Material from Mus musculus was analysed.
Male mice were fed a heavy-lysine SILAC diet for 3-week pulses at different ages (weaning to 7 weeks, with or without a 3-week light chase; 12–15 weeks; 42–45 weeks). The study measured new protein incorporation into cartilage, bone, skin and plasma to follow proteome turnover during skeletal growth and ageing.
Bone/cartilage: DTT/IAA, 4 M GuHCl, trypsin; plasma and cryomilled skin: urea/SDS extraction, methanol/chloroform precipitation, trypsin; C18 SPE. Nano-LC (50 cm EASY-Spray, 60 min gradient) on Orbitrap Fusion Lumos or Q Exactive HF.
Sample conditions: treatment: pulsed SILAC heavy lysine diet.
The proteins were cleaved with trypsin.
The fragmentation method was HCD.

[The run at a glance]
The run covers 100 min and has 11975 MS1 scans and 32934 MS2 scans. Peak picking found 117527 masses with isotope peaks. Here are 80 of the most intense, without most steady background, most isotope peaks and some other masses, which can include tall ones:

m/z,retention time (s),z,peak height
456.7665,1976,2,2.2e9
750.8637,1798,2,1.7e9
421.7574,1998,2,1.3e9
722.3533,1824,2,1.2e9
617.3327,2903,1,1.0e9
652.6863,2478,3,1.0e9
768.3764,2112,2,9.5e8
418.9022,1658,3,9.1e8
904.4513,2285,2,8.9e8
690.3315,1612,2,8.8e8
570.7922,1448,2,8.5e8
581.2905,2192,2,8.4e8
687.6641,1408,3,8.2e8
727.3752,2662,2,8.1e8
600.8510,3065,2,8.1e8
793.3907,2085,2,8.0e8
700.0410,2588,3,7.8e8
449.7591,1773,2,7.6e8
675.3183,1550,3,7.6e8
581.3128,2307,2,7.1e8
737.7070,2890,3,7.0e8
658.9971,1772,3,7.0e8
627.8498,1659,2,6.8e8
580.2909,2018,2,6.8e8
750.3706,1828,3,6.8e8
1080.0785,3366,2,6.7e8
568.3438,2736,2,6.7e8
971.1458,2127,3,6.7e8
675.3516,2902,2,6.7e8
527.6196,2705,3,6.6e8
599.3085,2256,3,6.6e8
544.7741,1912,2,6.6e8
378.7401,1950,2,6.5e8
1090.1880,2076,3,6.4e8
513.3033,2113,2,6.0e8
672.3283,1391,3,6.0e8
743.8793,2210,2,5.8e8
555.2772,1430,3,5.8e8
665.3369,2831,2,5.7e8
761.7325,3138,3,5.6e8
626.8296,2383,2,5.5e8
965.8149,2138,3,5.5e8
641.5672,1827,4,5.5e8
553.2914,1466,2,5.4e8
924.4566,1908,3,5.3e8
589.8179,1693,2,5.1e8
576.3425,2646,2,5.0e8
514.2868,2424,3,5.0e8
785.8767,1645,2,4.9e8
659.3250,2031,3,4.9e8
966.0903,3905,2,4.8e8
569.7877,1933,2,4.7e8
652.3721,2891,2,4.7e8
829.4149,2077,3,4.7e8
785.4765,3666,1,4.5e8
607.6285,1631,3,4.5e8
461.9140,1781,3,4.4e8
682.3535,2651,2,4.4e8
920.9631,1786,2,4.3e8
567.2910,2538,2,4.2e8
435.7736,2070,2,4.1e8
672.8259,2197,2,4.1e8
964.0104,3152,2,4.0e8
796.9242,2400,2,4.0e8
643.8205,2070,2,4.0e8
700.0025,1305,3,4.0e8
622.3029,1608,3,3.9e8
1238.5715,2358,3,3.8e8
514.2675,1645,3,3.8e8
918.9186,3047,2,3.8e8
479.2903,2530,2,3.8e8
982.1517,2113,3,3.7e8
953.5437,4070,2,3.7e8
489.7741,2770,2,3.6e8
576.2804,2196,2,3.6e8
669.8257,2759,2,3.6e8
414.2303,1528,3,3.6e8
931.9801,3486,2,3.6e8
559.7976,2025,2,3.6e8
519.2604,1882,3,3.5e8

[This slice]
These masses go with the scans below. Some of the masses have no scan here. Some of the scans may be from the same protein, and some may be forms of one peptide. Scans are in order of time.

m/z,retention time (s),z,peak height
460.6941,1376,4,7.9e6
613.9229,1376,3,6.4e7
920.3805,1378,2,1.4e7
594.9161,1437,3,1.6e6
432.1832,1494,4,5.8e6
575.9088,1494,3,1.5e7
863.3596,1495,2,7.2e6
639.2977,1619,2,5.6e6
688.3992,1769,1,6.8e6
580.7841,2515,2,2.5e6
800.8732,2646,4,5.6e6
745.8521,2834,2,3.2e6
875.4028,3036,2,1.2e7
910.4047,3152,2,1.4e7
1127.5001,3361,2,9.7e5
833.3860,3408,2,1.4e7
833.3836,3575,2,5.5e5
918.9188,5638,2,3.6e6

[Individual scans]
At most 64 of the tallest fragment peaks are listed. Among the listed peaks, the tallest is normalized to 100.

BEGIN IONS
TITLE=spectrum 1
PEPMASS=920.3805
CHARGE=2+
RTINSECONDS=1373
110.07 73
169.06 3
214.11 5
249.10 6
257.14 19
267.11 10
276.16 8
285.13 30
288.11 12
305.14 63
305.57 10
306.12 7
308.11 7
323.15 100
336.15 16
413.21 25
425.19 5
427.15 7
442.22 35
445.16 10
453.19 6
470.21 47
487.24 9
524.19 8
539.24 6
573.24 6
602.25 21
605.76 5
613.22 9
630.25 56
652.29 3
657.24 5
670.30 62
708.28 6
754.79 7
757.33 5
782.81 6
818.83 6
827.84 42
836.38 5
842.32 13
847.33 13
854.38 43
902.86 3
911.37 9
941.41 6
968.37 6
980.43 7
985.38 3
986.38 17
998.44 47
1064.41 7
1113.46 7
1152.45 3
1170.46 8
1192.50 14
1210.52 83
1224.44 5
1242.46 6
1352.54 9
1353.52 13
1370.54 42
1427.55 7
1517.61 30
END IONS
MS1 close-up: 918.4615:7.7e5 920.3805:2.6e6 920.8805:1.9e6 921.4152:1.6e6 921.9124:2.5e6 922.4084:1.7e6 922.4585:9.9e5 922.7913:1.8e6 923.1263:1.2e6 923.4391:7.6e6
Fragment annotation: 276.16 -> y2 +EK | 413.21 -> y3 +H | 573.24 -> y4 +C[Carbamidomethyl] | 670.30 -> y5 +P | 757.33 -> y6 +S | 854.38 -> y7 +P | 941.41 -> y8 +S | 998.44 -> y9 +G | 1113.46 -> y10 +D | 1210.52 -> y11 +P | 605.76 -> y11++ | 1370.54 -> y12 +C[Carbamidomethyl] | 1517.61 -> y13 +F | 827.84 -> y14++ +H | 323.15 -> b3 +GQH | 470.21 -> b4 +F | 630.25 -> b5 +C[Carbamidomethyl] | 842.32 -> b7 +PD | 986.38 -> b9 +GS | 1170.46 -> b11 +PS | 1427.55 -> b13 +PC[Carbamidomethyl] | 782.81 -> b14++ +H | 847.33 -> b15++ +E | 652.29 -> y5-H2O | 836.38 -> y7-H2O | 980.43 -> y9-H2O | 1192.50 -> y11-H2O | 1352.54 -> y12-H2O | 1353.52 -> y12-NH3 | 818.83 -> y14-H2O++ | 169.06 -> b2-NH3 | 305.14 -> b3-H2O | 306.12 -> b3-NH3 | 453.19 -> b4-NH3 | 613.22 -> b5-NH3 | 968.37 -> b9-H2O | 1152.45 -> b11-H2O | 442.22 -> a4 | 602.25 -> a5 | 911.37 -> precursor-H2O++ | 249.10 -> int. HE-H2O | 257.14 -> int. HF-CO | 267.11 -> int. HE | 285.13 -> int. HF | 308.11 -> int. FC[Carbamidomethyl] | 445.16 -> int. HFC[Carbamidomethyl] | 524.19 -> int. PC[Carbamidomethyl]HE | 708.28 -> int. PSPC[Carbamidomethyl]HE | 110.07 -> imm(H)
Candidates, best first:
1. GQHFC[Carbamidomethyl]PDGSPSPC[Carbamidomethyl]HEK: 0.99

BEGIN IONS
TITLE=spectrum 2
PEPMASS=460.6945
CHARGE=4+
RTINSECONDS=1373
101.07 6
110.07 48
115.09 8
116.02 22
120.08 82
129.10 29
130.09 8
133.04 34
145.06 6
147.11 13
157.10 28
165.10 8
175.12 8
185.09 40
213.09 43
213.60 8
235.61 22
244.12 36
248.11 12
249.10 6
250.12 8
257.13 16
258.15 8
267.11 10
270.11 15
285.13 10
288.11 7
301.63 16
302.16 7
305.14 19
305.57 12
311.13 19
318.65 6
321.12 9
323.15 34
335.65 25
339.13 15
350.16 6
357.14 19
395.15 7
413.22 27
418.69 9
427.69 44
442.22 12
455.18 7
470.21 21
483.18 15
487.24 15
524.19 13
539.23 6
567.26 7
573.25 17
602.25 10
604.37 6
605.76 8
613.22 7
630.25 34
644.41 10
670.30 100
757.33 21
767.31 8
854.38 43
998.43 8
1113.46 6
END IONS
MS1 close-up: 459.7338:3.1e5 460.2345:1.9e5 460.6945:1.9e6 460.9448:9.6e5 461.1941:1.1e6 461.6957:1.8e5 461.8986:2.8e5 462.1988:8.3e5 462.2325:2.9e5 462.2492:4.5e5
The same neutral mass as scan 1, in a different charge state and at about the same time. Shared peaks include that scan's y3, y4, y5, y6, y7, y9, y10 and y11++.
Fragment annotation: 147.11 -> y1 +K | 413.22 -> y3 +HE | 573.25 -> y4 +C[Carbamidomethyl] | 670.30 -> y5 +P | 335.65 -> y5++ | 757.33 -> y6 +S | 854.38 -> y7 +P | 427.69 -> y7++ | 998.43 -> y9 +GS | 1113.46 -> y10 +D | 605.76 -> y11++ +P | 323.15 -> b3 +GQH | 470.21 -> b4 +F | 235.61 -> b4++ | 630.25 -> b5 +C[Carbamidomethyl] | 129.10 -> y1-H2O | 130.09 -> y1-NH3 | 258.15 -> y2-H2O | 418.69 -> y7-H2O++ | 305.14 -> b3-H2O | 613.22 -> b5-NH3 | 442.22 -> a4 | 602.25 -> a5 | 145.06 -> int. GS | 157.10 -> int. SP-CO | 185.09 -> int. SP | 213.09 -> int. PD | 249.10 -> int. HE-H2O | 267.11 -> int. HE | 270.11 -> int. PDG | 285.13 -> int. HF | 357.14 -> int. PDGS | 395.15 -> int. PC[Carbamidomethyl]H | 524.19 -> int. PC[Carbamidomethyl]HE | 101.07 -> imm(Q) | 110.07 -> imm(H) | 120.08 -> imm(F) | 133.04 -> imm(C(cam))
Candidates, best first:
1. GQHFC[Carbamidomethyl]PDGSPSPC[Carbamidomethyl]HEK: 0.99

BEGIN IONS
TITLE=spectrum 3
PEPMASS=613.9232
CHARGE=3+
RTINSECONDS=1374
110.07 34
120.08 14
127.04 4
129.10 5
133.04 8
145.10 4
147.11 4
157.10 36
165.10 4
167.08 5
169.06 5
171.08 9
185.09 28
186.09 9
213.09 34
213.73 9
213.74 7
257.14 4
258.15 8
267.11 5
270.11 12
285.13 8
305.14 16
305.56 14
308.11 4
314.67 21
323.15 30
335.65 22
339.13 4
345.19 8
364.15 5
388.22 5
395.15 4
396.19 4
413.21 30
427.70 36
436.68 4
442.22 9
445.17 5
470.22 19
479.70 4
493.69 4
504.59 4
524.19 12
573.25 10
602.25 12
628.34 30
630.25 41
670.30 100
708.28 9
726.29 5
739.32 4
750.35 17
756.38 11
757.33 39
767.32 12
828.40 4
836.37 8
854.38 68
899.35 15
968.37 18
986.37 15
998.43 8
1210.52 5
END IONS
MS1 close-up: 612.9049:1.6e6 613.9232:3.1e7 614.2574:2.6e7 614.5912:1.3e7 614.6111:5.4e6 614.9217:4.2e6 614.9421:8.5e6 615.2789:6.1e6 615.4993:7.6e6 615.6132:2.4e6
The same neutral mass as scan 2, at another charge and at about the same time. Recurring here: scan 2's y3, y4, y5, y5++, y6, y7, y7++ and y9.
Fragment annotation: 147.11 -> y1 +K | 413.21 -> y3 +HE | 573.25 -> y4 +C[Carbamidomethyl] | 670.30 -> y5 +P | 335.65 -> y5++ | 757.33 -> y6 +S | 854.38 -> y7 +P | 427.70 -> y7++ | 998.43 -> y9 +GS | 1210.52 -> y11 +PD | 186.09 -> b2 +GQ | 323.15 -> b3 +H | 470.22 -> b4 +F | 630.25 -> b5 +C[Carbamidomethyl] | 364.15 -> b6++ +P | 899.35 -> b8 +DG | 986.37 -> b9 +S | 493.69 -> b9++ | 129.10 -> y1-H2O | 258.15 -> y2-H2O | 396.19 -> y3-NH3 | 739.32 -> y6-H2O | 836.37 -> y7-H2O | 169.06 -> b2-NH3 | 305.14 -> b3-H2O | 968.37 -> b9-H2O | 442.22 -> a4 | 602.25 -> a5 | 157.10 -> int. SP-CO | 167.08 -> int. SP-H2O | 185.09 -> int. SP | 213.09 -> int. PD | 257.14 -> int. HF-CO | 267.11 -> int. HE | 270.11 -> int. PDG | 285.13 -> int. HF | 308.11 -> int. FC[Carbamidomethyl] | 395.15 -> int. PC[Carbamidomethyl]H | 445.17 -> int. HFC[Carbamidomethyl] | 524.19 -> int. PC[Carbamidomethyl]HE | 708.28 -> int. PSPC[Carbamidomethyl]HE | 110.07 -> imm(H) | 120.08 -> imm(F) | 133.04 -> imm(C(cam))
Candidates, best first:
1. GQHFC[Carbamidomethyl]PDGSPSPC[Carbamidomethyl]HEK: 0.99

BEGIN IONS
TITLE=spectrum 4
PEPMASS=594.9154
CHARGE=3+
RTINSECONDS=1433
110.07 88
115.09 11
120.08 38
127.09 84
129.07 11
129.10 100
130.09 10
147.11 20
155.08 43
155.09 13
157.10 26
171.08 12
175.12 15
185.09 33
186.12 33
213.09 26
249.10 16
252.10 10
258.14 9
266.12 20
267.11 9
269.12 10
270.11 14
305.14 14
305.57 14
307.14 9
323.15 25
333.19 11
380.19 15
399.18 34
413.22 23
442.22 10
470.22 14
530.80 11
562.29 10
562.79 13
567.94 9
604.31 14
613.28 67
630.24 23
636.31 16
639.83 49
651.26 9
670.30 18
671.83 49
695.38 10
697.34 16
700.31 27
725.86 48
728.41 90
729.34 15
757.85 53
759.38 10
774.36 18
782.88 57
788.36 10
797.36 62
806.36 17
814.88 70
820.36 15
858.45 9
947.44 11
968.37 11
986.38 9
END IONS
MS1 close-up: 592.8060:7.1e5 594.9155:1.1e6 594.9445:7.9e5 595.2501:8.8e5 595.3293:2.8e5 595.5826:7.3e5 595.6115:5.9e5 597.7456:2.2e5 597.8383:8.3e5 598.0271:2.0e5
Against scan 1, this peptide measures about 57.02 Da lighter. The peaks in common include that scan's y3 and y5. Shifted by that mass: scan 1's b3 to 266.12 (b2 here).
Fragment annotation: 147.11 -> y1 +K | 413.22 -> y3 +HE | 670.30 -> y5 +PC[Carbamidomethyl] | 266.12 -> b2 +QH | 129.10 -> y1-H2O | 130.09 -> y1-NH3 | 258.14 -> y2-H2O | 249.10 -> b2-NH3 | 110.07 -> imm(H) | 120.08 -> imm(F)
Candidates, best first:
1. QHFC[Carbamidomethyl]PDGSPSPC[Carbamidomethyl]HEK: 0.65

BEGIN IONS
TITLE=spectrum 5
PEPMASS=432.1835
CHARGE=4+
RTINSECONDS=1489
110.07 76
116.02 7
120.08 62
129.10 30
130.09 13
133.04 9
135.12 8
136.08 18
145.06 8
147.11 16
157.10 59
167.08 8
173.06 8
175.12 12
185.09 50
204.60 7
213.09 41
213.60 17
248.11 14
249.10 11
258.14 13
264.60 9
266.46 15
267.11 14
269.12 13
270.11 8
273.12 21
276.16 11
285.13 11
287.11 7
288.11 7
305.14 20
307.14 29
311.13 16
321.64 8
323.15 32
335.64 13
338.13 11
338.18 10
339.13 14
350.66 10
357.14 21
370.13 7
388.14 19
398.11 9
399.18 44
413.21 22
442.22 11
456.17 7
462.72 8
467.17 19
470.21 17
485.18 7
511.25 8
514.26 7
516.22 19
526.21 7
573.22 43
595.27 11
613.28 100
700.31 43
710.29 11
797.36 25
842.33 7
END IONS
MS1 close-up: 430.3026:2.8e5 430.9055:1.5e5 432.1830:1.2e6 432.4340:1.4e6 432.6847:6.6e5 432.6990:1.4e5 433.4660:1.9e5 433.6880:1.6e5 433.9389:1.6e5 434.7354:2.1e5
Against scan 1, the neutral mass is about 114.04 Da lighter. The peaks in common include scan 1's b3, b4, y2 and y3.
Fragment annotation: 147.11 -> y1 +K | 276.16 -> y2 +E | 413.21 -> y3 +H | 516.22 -> y4 +C | 613.28 -> y5 +P | 307.14 -> y5++ | 700.31 -> y6 +S | 350.66 -> y6++ | 797.36 -> y7 +P | 399.18 -> y7++ | 266.46 -> y7+++ | 323.15 -> b3 +GQH | 470.21 -> b4 +F | 573.22 -> b5 +C | 287.11 -> b5++ | 335.64 -> b6++ +P | 842.33 -> b8 +DG | 129.10 -> y1-H2O | 130.09 -> y1-NH3 | 258.14 -> y2-H2O | 595.27 -> y5-H2O | 305.14 -> b3-H2O | 456.17 -> b9-H2O++ | 442.22 -> a4 | 145.06 -> int. GS | 157.10 -> int. SP-CO | 167.08 -> int. SP-H2O | 173.06 -> int. DG | 185.09 -> int. SP | 213.09 -> int. PD | 249.10 -> int. HE-H2O | 267.11 -> int. HE | 270.11 -> int. PDG | 285.13 -> int. HF | 338.13 -> int. PCH | 357.14 -> int. PDGS | 388.14 -> int. HFC | 467.17 -> int. PCHE | 110.07 -> imm(H) | 120.08 -> imm(F)
Candidates, best first:
1. GQHFCPDGSPSPCHEK: 0.99

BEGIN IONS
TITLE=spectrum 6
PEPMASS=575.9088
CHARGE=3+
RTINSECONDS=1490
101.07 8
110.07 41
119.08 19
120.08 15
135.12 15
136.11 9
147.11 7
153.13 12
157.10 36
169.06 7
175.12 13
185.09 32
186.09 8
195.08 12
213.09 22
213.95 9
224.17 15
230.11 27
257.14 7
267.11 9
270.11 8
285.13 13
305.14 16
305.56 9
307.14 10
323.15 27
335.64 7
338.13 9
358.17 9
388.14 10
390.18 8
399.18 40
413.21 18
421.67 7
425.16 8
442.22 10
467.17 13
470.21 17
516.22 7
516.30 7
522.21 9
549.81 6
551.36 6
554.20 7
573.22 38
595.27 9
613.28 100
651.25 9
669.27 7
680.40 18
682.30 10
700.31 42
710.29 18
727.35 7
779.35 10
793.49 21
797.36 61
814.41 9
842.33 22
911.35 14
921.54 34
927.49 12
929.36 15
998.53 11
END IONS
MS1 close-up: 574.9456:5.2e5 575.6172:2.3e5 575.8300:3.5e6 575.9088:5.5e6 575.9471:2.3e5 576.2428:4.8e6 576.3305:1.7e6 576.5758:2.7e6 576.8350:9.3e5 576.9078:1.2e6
Same neutral mass as scan 5, at another charge and at about the same time. Shared peaks include that scan's y1, y3, y4, y5, y5++, y6, y7 and y7++.
Fragment annotation: 147.11 -> y1 +K | 413.21 -> y3 +HE | 516.22 -> y4 +C | 613.28 -> y5 +P | 307.14 -> y5++ | 700.31 -> y6 +S | 797.36 -> y7 +P | 399.18 -> y7++ | 186.09 -> b2 +GQ | 323.15 -> b3 +H | 470.21 -> b4 +F | 573.22 -> b5 +C | 335.64 -> b6++ +P | 842.33 -> b8 +DG | 421.67 -> b8++ | 929.36 -> b9 +S | 595.27 -> y5-H2O | 682.30 -> y6-H2O | 779.35 -> y7-H2O | 390.18 -> y7-H2O++ | 169.06 -> b2-NH3 | 305.14 -> b3-H2O | 911.35 -> b9-H2O | 442.22 -> a4 | 157.10 -> int. SP-CO | 185.09 -> int. SP | 213.09 -> int. PD | 257.14 -> int. HF-CO | 267.11 -> int. HE | 270.11 -> int. PDG | 285.13 -> int. HF | 338.13 -> int. PCH | 388.14 -> int. HFC | 425.16 -> int. SPCH | 467.17 -> int. PCHE | 522.21 -> int. PSPCH | 651.25 -> int. PSPCHE | 101.07 -> imm(Q) | 110.07 -> imm(H) | 120.08 -> imm(F)
Candidates, best first:
1. GQHFCPDGSPSPCHEK: 0.99

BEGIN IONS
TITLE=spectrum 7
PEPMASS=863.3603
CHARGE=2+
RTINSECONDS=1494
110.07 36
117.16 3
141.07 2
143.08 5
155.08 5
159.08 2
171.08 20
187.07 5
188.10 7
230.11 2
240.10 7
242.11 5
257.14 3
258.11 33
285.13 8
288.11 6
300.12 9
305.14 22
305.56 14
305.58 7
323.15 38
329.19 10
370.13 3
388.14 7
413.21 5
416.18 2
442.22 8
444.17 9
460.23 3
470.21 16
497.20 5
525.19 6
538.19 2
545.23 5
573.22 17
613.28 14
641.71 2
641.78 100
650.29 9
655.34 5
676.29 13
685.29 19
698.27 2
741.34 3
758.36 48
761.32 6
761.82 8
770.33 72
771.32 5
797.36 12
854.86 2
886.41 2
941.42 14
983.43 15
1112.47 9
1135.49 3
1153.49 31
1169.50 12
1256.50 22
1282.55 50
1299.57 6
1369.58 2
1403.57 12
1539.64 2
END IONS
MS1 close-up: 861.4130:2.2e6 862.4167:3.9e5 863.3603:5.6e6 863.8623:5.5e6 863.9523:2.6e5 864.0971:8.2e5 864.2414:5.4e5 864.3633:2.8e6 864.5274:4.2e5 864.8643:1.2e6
The same neutral mass as scan 5, at another charge and at about the same time. Recurring here: that scan's b3, b4, b5, y3, y5 and y7.
Fragment annotation: 413.21 -> y3 +HEK | 613.28 -> y5 +PC | 797.36 -> y7 +PS | 941.42 -> y9 +GS | 1153.49 -> y11 +PD | 1256.50 -> y12 +C | 1403.57 -> y13 +F | 323.15 -> b3 +GQH | 470.21 -> b4 +F | 573.22 -> b5 +C | 1135.49 -> y11-H2O | 761.82 -> y14-H2O++ | 305.14 -> b3-H2O | 442.22 -> a4 | 545.23 -> a5 | 242.11 -> int. GSP | 388.14 -> int. HFC | 110.07 -> imm(H)
Candidates, best first:
1. GQHFCPDGSPSPCHEK: 0.90

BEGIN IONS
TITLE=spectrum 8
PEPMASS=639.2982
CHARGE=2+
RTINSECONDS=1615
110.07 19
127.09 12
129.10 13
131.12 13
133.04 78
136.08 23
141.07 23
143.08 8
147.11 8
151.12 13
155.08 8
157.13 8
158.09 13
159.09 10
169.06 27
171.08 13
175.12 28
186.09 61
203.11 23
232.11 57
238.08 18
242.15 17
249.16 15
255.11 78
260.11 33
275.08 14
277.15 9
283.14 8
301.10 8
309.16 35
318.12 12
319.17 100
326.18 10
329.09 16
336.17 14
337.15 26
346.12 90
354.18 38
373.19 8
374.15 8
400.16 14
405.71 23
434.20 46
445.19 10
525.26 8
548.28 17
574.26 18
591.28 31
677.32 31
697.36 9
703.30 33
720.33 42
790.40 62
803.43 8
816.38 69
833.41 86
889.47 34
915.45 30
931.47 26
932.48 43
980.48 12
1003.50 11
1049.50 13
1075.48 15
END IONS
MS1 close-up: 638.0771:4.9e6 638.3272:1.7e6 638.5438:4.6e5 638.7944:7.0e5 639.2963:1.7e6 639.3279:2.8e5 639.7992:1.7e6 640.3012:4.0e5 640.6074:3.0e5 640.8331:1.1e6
Fragment annotation: 175.12 -> y1 +R | 319.17 -> y3 +GS | 434.20 -> y4 +D | 591.28 -> y5 +R[Deamidated] | 720.33 -> y6 +E | 833.41 -> y7 +L | 932.48 -> y8 +V | 186.09 -> b2 +AN | 346.12 -> b3 +C[Carbamidomethyl] | 445.19 -> b4 +V | 574.26 -> y5-NH3 | 703.30 -> y6-NH3 | 816.38 -> y7-NH3 | 915.45 -> y8-NH3 | 1075.48 -> y9-NH3 | 169.06 -> b2-NH3 | 329.09 -> b3-NH3 | 158.09 -> a2 | 318.12 -> a3 | 232.11 -> int. C[Carbamidomethyl]V-CO | 260.11 -> int. C[Carbamidomethyl]V | 275.08 -> int. NC[Carbamidomethyl] | 373.19 -> int. C[Carbamidomethyl]VL | 374.15 -> int. NC[Carbamidomethyl]V | 133.04 -> imm(C(cam))
Candidates, best first:
1. ANC[Carbamidomethyl]VLER[Deamidated]DGSR: 0.90

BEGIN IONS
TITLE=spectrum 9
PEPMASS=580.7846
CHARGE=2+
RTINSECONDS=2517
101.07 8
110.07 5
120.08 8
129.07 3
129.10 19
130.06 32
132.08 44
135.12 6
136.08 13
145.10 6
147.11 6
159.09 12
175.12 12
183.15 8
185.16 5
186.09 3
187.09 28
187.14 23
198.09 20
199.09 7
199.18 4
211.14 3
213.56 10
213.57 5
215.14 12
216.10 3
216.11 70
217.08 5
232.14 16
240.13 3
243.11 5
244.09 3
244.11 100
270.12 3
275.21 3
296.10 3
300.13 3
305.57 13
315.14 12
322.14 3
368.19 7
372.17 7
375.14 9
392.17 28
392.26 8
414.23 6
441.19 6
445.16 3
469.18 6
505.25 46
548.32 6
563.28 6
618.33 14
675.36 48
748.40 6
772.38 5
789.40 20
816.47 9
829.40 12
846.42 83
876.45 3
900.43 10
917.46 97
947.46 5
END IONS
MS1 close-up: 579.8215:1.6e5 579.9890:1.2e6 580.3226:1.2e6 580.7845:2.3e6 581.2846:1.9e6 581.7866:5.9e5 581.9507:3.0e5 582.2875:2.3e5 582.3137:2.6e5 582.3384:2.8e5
Fragment annotation: 175.12 -> y1 +R | 232.14 -> y2 +G | 392.17 -> y3 +C[Carbamidomethyl] | 505.25 -> y4 +L | 618.33 -> y5 +L | 675.36 -> y6 +G | 789.40 -> y7 +N | 846.42 -> y8 +G | 917.46 -> y9 +A | 244.11 -> b2 +GW | 315.14 -> b3 +A | 372.17 -> b4 +G | 375.14 -> y3-NH3 | 772.38 -> y7-NH3 | 829.40 -> y8-NH3 | 900.43 -> y9-NH3 | 469.18 -> b5-NH3 | 216.11 -> a2 | 101.07 -> int. AG-CO | 129.07 -> int. AG | 243.11 -> int. AGN | 300.13 -> int. AGNG | 159.09 -> imm(W)
Candidates, best first:
1. GWAGNGLLC[Carbamidomethyl]GR: 0.99

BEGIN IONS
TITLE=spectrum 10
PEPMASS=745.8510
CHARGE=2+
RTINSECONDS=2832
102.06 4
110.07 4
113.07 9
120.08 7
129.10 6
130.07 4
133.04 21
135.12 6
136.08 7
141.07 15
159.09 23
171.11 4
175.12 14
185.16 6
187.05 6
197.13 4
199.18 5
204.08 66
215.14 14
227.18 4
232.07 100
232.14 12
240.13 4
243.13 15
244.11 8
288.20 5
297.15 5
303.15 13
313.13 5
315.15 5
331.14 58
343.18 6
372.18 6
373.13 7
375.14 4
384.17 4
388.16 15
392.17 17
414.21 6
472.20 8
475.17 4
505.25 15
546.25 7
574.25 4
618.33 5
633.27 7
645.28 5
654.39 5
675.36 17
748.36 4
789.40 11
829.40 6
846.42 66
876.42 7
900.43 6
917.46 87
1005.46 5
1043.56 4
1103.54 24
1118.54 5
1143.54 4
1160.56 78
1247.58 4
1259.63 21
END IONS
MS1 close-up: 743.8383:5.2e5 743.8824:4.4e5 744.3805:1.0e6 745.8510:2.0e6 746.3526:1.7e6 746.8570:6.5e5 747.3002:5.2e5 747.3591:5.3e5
Against scan 9, this peptide measures about 330.13 Da heavier. Recurring here: that scan's y2, y3, y4, y5, y6, y7, y8 and y9. Moved by the same mass: scan 9's b2 to 574.25 (b5 here), b3 to 645.28 (b6 here).
Fragment annotation: 175.12 -> y1 +R | 232.14 -> y2 +G | 392.17 -> y3 +C[Carbamidomethyl] | 505.25 -> y4 +L | 618.33 -> y5 +L | 675.36 -> y6 +G | 789.40 -> y7 +N | 846.42 -> y8 +G | 917.46 -> y9 +A | 1103.54 -> y10 +W | 1160.56 -> y11 +G | 1259.63 -> y12 +V | 232.07 -> b2 +C[Carbamidomethyl]A | 331.14 -> b3 +V | 388.16 -> b4 +G | 574.25 -> b5 +W | 645.28 -> b6 +A | 375.14 -> y3-NH3 | 829.40 -> y8-NH3 | 900.43 -> y9-NH3 | 1143.54 -> y11-NH3 | 313.13 -> b3-H2O | 133.04 -> a1 | 204.08 -> a2 | 303.15 -> a3 | 546.25 -> a5 | 171.11 -> int. AV | 199.18 -> int. LL-CO | 227.18 -> int. LL | 244.11 -> int. GW | 315.15 -> int. GWA | 343.18 -> int. VGW | 414.21 -> int. AVGW | 159.09 -> imm(W)
Candidates, best first:
1. C[Carbamidomethyl]AVGWAGNGLLC[Carbamidomethyl]GR: 0.99

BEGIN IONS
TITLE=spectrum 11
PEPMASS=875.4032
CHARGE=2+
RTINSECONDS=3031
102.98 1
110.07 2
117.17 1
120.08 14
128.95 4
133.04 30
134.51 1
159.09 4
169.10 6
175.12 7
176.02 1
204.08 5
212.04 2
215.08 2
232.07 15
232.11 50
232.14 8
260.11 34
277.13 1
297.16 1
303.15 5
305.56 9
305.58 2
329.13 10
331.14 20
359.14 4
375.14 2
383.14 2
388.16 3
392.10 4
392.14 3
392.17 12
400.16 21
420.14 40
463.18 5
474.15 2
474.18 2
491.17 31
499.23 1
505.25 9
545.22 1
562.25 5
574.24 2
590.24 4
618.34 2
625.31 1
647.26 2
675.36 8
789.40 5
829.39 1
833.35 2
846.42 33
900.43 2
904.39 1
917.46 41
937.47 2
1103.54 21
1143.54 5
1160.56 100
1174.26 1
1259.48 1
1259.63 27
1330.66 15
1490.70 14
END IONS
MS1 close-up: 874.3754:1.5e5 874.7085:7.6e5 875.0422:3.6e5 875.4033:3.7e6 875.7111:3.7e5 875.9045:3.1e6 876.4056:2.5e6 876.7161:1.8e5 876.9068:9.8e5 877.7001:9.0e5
Compared with scan 10, this peptide measures about 259.10 Da heavier. The peaks in common include scan 10's y5, y6, y7, y8, y9, y10, y11 and y12. Moved by the same mass: scan 10's b2 to 491.17 (b4 here), b3 to 590.24 (b5 here), b4 to 647.26 (b6 here), b5 to 833.35 (b7 here), b6 to 904.39 (b8 here).
Fragment annotation: 175.12 -> y1 +R | 232.14 -> y2 +G | 392.17 -> y3 +C[Carbamidomethyl] | 505.25 -> y4 +L | 618.34 -> y5 +L | 675.36 -> y6 +G | 789.40 -> y7 +N | 846.42 -> y8 +G | 917.46 -> y9 +A | 1103.54 -> y10 +W | 1160.56 -> y11 +G | 1259.63 -> y12 +V | 1330.66 -> y13 +A | 1490.70 -> y14 +C[Carbamidomethyl] | 260.11 -> b2 +C[Carbamidomethyl]V | 420.14 -> b3 +C[Carbamidomethyl] | 491.17 -> b4 +A | 590.24 -> b5 +V | 647.26 -> b6 +G | 833.35 -> b7 +W | 904.39 -> b8 +A | 375.14 -> y3-NH3 | 829.39 -> y8-NH3 | 900.43 -> y9-NH3 | 1143.54 -> y11-NH3 | 133.04 -> a1 | 232.11 -> a2 | 392.14 -> a3 | 463.18 -> a4 | 562.25 -> a5 | 204.08 -> int. C[Carbamidomethyl]A-CO | 232.07 -> int. C[Carbamidomethyl]A | 331.14 -> int. VC[Carbamidomethyl]A | 388.16 -> int. C[Carbamidomethyl]AVG | 159.09 -> imm(W)
Candidates, best first:
1. C[Carbamidomethyl]VC[Carbamidomethyl]AVGWAGNGLLC[Carbamidomethyl]GR: 0.99

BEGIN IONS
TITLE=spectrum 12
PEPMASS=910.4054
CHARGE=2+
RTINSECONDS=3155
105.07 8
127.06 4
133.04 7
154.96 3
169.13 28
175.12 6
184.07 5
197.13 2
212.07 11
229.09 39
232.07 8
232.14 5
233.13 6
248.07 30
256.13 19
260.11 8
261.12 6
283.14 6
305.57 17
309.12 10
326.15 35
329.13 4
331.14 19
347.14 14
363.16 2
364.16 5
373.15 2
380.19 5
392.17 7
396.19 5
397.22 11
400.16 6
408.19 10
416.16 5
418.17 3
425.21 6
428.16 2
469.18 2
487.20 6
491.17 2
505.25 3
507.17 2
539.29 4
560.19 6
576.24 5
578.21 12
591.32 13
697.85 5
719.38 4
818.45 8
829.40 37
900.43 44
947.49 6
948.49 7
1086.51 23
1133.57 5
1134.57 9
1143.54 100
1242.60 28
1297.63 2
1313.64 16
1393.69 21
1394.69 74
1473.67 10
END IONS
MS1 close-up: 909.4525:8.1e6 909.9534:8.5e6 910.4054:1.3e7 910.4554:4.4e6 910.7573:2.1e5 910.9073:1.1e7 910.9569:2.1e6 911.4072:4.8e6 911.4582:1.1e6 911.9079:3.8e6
Against scan 11, this peptide measures about 70.00 Da heavier. The peaks in common include scan 11's y1, y2, y3 and y4.
Fragment annotation: 175.12 -> y1 +R | 232.14 -> y2 +G | 392.17 -> y3 +C[Carbamidomethyl] | 505.25 -> y4 +L | 829.40 -> y8 | 900.43 -> y9 +A | 1086.51 -> y10 +W | 1143.54 -> y11 +G | 1242.60 -> y12 +V | 1313.64 -> y13 +A | 1473.67 -> y14 +C[Carbamidomethyl] | 248.07 -> b2 +SC[Carbamidomethyl] | 347.14 -> b3 +V | 507.17 -> b4 +C[Carbamidomethyl] | 578.21 -> b5 +A | 329.13 -> b3-H2O | 560.19 -> b5-H2O | 212.07 -> int. GN[Ammonia-loss]G | 232.07 -> int. C[Carbamidomethyl]A | 260.11 -> int. C[Carbamidomethyl]V | 331.14 -> int. VC[Carbamidomethyl]A | 491.17 -> int. C[Carbamidomethyl]VC[Carbamidomethyl]A | 133.04 -> imm(C(cam))
Candidates, best first:
1. SC[Carbamidomethyl]VC[Carbamidomethyl]AVGWAGN[Ammonia-loss]GLLC[Carbamidomethyl]GR: 0.70

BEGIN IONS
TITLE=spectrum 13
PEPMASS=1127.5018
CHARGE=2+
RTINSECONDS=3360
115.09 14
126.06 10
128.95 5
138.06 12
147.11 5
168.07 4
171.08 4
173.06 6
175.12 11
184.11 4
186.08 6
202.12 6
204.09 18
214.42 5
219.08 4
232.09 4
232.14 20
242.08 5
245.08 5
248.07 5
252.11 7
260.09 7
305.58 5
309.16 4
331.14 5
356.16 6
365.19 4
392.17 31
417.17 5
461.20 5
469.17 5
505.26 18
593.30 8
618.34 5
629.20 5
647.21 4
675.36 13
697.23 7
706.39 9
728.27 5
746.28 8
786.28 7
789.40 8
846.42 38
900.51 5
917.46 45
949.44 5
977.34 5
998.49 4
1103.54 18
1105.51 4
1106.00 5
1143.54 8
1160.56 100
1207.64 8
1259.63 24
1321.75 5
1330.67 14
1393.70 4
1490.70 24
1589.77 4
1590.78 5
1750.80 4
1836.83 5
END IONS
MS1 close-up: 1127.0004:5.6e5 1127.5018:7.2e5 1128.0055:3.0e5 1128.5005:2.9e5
Fragment annotation: 175.12 -> y1 +R | 232.14 -> y2 +G | 392.17 -> y3 +C[Carbamidomethyl] | 505.26 -> y4 +L | 618.34 -> y5 +L | 675.36 -> y6 +G | 789.40 -> y7 +N | 846.42 -> y8 +G | 917.46 -> y9 +A | 1103.54 -> y10 +W | 1160.56 -> y11 +G | 1259.63 -> y12 +V | 1330.67 -> y13 +A | 1490.70 -> y14 +C[Carbamidomethyl] | 1589.77 -> y15 +V | 1836.83 -> y17 +SC[Carbamidomethyl] | 173.06 -> b2 +DG | 260.09 -> b3 +S | 1143.54 -> y11-NH3 | 242.08 -> b3-H2O | 232.09 -> a3 | 248.07 -> int. SC[Carbamidomethyl] | 331.14 -> int. VC[Carbamidomethyl]A | 1590.78 -> y15 isotope
Candidates, best first:
1. DGSRSC[Carbamidomethyl]VC[Carbamidomethyl]AVGWAGNGLLC[Carbamidomethyl]GR at M+2: 0.90

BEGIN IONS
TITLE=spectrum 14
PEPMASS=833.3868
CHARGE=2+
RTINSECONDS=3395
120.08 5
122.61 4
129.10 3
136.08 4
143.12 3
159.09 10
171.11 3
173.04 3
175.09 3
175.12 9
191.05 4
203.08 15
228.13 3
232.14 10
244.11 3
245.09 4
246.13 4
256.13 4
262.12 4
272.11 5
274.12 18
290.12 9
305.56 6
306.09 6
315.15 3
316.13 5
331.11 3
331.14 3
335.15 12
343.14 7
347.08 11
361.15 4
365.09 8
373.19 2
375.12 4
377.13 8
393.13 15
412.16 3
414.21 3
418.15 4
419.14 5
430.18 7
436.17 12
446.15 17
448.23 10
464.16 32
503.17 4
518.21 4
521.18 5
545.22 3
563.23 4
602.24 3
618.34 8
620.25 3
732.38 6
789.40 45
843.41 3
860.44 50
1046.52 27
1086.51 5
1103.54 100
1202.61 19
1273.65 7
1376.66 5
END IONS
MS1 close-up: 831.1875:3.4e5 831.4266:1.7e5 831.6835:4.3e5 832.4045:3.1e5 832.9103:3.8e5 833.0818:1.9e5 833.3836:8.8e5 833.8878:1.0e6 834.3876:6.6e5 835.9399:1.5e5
Against scan 11, the neutral mass is about 84.03 Da lighter. Recurring here: scan 11's y1 and y2. Shifted by that mass: scan 11's b6 to 563.23.
Fragment annotation: 175.12 -> y1 +R | 232.14 -> y2 +G | 335.15 -> y3 +C | 448.23 -> y4 +L | 618.34 -> y6 +GL | 732.38 -> y7 +N | 789.40 -> y8 +G | 860.44 -> y9 +A | 1046.52 -> y10 +W | 1103.54 -> y11 +G | 1202.61 -> y12 +V | 1273.65 -> y13 +A | 1376.66 -> y14 +C | 191.05 -> b2 +SC | 290.12 -> b3 +V | 393.13 -> b4 +C | 464.16 -> b5 +A | 563.23 -> b6 +V | 620.25 -> b7 +G | 843.41 -> y9-NH3 | 1086.51 -> y11-NH3 | 173.04 -> b2-H2O | 272.11 -> b3-H2O | 375.12 -> b4-H2O | 446.15 -> b5-H2O | 545.22 -> b6-H2O | 602.24 -> b7-H2O | 262.12 -> a3 | 436.17 -> a5 | 143.12 -> int. AV-CO | 171.11 -> int. AV | 175.09 -> int. CV-CO | 203.08 -> int. CV | 228.13 -> int. AVG | 244.11 -> int. GW | 274.12 -> int. VCA | 306.09 -> int. CVC | 315.15 -> int. GWA | 331.14 -> int. CAVG | 373.19 -> int. VCAV | 377.13 -> int. CVCA | 414.21 -> int. AVGW | 159.09 -> imm(W)
Candidates, best first:
1. SCVCAVGWAGNGLLCGR: 0.99

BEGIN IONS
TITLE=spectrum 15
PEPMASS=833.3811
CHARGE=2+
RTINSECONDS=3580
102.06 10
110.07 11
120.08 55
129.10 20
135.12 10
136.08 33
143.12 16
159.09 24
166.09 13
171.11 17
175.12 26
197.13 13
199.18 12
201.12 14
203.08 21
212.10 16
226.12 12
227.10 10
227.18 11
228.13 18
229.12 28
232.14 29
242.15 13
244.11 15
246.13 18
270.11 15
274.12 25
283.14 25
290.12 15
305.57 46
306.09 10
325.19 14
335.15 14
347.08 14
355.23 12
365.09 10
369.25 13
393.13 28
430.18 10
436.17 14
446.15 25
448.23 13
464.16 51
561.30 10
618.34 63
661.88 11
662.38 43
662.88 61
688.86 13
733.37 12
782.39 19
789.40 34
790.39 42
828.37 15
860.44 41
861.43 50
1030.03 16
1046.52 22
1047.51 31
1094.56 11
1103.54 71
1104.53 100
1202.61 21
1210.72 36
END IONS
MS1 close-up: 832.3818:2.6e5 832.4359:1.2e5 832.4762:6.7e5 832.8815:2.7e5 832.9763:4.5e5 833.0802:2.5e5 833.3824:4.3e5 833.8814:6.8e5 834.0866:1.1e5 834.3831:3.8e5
The same precursor as scan 14, but 3 min later. The peaks in common include scan 14's y3, y4, y6, y8, y9, y10, y11 and y12.
Fragment annotation: 175.12 -> y1 +R | 232.14 -> y2 +G | 335.15 -> y3 +C | 448.23 -> y4 +L | 618.34 -> y6 +GL | 789.40 -> y8 +GN | 860.44 -> y9 +A | 1046.52 -> y10 +W | 1103.54 -> y11 +G | 1202.61 -> y12 +V | 290.12 -> b3 +SCV | 393.13 -> b4 +C | 464.16 -> b5 +A | 446.15 -> b5-H2O | 436.17 -> a5 | 228.13 -> int. AVG | 274.12 -> int. VCA | 306.09 -> int. CVC | 159.09 -> imm(W)
Candidates, best first:
1. SCVCAVGWAGNGLLCGR: 0.90

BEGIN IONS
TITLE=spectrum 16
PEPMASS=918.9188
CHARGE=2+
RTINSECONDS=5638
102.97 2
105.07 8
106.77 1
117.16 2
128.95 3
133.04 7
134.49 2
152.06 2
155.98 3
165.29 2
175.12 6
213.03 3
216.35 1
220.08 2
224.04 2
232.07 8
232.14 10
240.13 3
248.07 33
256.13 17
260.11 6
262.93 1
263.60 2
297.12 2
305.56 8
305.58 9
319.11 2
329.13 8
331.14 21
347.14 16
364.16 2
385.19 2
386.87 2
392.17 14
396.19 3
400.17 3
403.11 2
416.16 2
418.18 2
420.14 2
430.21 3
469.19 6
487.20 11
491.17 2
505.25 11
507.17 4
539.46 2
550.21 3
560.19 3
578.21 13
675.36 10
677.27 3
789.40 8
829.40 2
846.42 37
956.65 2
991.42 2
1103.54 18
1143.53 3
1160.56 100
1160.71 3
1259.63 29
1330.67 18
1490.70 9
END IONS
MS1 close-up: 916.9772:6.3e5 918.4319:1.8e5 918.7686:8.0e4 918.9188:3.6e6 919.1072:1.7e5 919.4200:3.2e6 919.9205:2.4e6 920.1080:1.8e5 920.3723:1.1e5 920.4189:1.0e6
Compared with scan 14, the neutral mass is about 171.06 Da heavier. Shared peaks include that scan's y1 and y2. Shifted by that mass: that scan's y6 to 789.40 (y7 here).
Fragment annotation: 175.12 -> y1 +R | 232.14 -> y2 +G | 392.17 -> y3 +C[Carbamidomethyl] | 505.25 -> y4 +L | 675.36 -> y6 +GL | 789.40 -> y7 +N | 846.42 -> y8 +G | 1103.54 -> y10 +WA | 1160.56 -> y11 +G | 1259.63 -> y12 +V | 1330.67 -> y13 +A | 1490.70 -> y14 +C[Carbamidomethyl] | 248.07 -> b2 +SC[Carbamidomethyl] | 347.14 -> b3 +V | 507.17 -> b4 +C[Carbamidomethyl] | 578.21 -> b5 +A | 677.27 -> b6 +V | 829.40 -> y8-NH3 | 1143.53 -> y11-NH3 | 329.13 -> b3-H2O | 560.19 -> b5-H2O | 220.08 -> a2 | 550.21 -> a5 | 232.07 -> int. C[Carbamidomethyl]A | 260.11 -> int. C[Carbamidomethyl]V | 331.14 -> int. VC[Carbamidomethyl]A | 420.14 -> int. C[Carbamidomethyl]VC[Carbamidomethyl] | 430.21 -> int. VC[Carbamidomethyl]AV | 491.17 -> int. C[Carbamidomethyl]VC[Carbamidomethyl]A | 133.04 -> imm(C(cam))
Candidates, best first:
1. SC[Carbamidomethyl]VC[Carbamidomethyl]AVGWAGNGLLC[Carbamidomethyl]GR: 0.99

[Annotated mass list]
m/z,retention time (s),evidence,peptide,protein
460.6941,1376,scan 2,GQHFC[Carbamidomethyl]PDGSPSPC[Carbamidomethyl]HEK,Comp
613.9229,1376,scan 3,GQHFC[Carbamidomethyl]PDGSPSPC[Carbamidomethyl]HEK,Comp
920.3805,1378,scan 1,GQHFC[Carbamidomethyl]PDGSPSPC[Carbamidomethyl]HEK,Comp
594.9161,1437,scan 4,QHFC[Carbamidomethyl]PDGSPSPC[Carbamidomethyl]HEK (uncertain),"Comp, if the peptide is right"
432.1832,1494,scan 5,GQHFCPDGSPSPCHEK,Comp
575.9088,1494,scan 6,GQHFCPDGSPSPCHEK,Comp
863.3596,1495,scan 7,GQHFCPDGSPSPCHEK,Comp
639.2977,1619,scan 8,ANC[Carbamidomethyl]VLER[Deamidated]DGSR,Comp
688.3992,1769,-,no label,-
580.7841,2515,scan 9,GWAGNGLLC[Carbamidomethyl]GR,Comp
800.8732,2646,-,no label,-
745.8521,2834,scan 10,C[Carbamidomethyl]AVGWAGNGLLC[Carbamidomethyl]GR,Comp
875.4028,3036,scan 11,C[Carbamidomethyl]VC[Carbamidomethyl]AVGWAGNGLLC[Carbamidomethyl]GR,Comp
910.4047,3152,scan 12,SC[Carbamidomethyl]VC[Carbamidomethyl]AVGWAGN[Ammonia-loss]GLLC[Carbamidomethyl]GR (uncertain),"Comp, if the peptide is right"
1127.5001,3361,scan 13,DGSRSC[Carbamidomethyl]VC[Carbamidomethyl]AVGWAGNGLLC[Carbamidomethyl]GR at M+2,Comp
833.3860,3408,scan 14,SCVCAVGWAGNGLLCGR,Comp
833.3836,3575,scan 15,SCVCAVGWAGNGLLCGR,Comp
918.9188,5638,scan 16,SC[Carbamidomethyl]VC[Carbamidomethyl]AVGWAGNGLLC[Carbamidomethyl]GR,Comp

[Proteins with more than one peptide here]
- Scans 1, 2, 3, 5, 6, 7, 8, 9, 10, 11, 13, 14, 15 and 16: 7 peptides of Cartilage oligomeric matrix protein (Comp, Q9R0G6). These scans cover residues 223-266 of its 755 residues. Scans 4 and 12 may belong here too.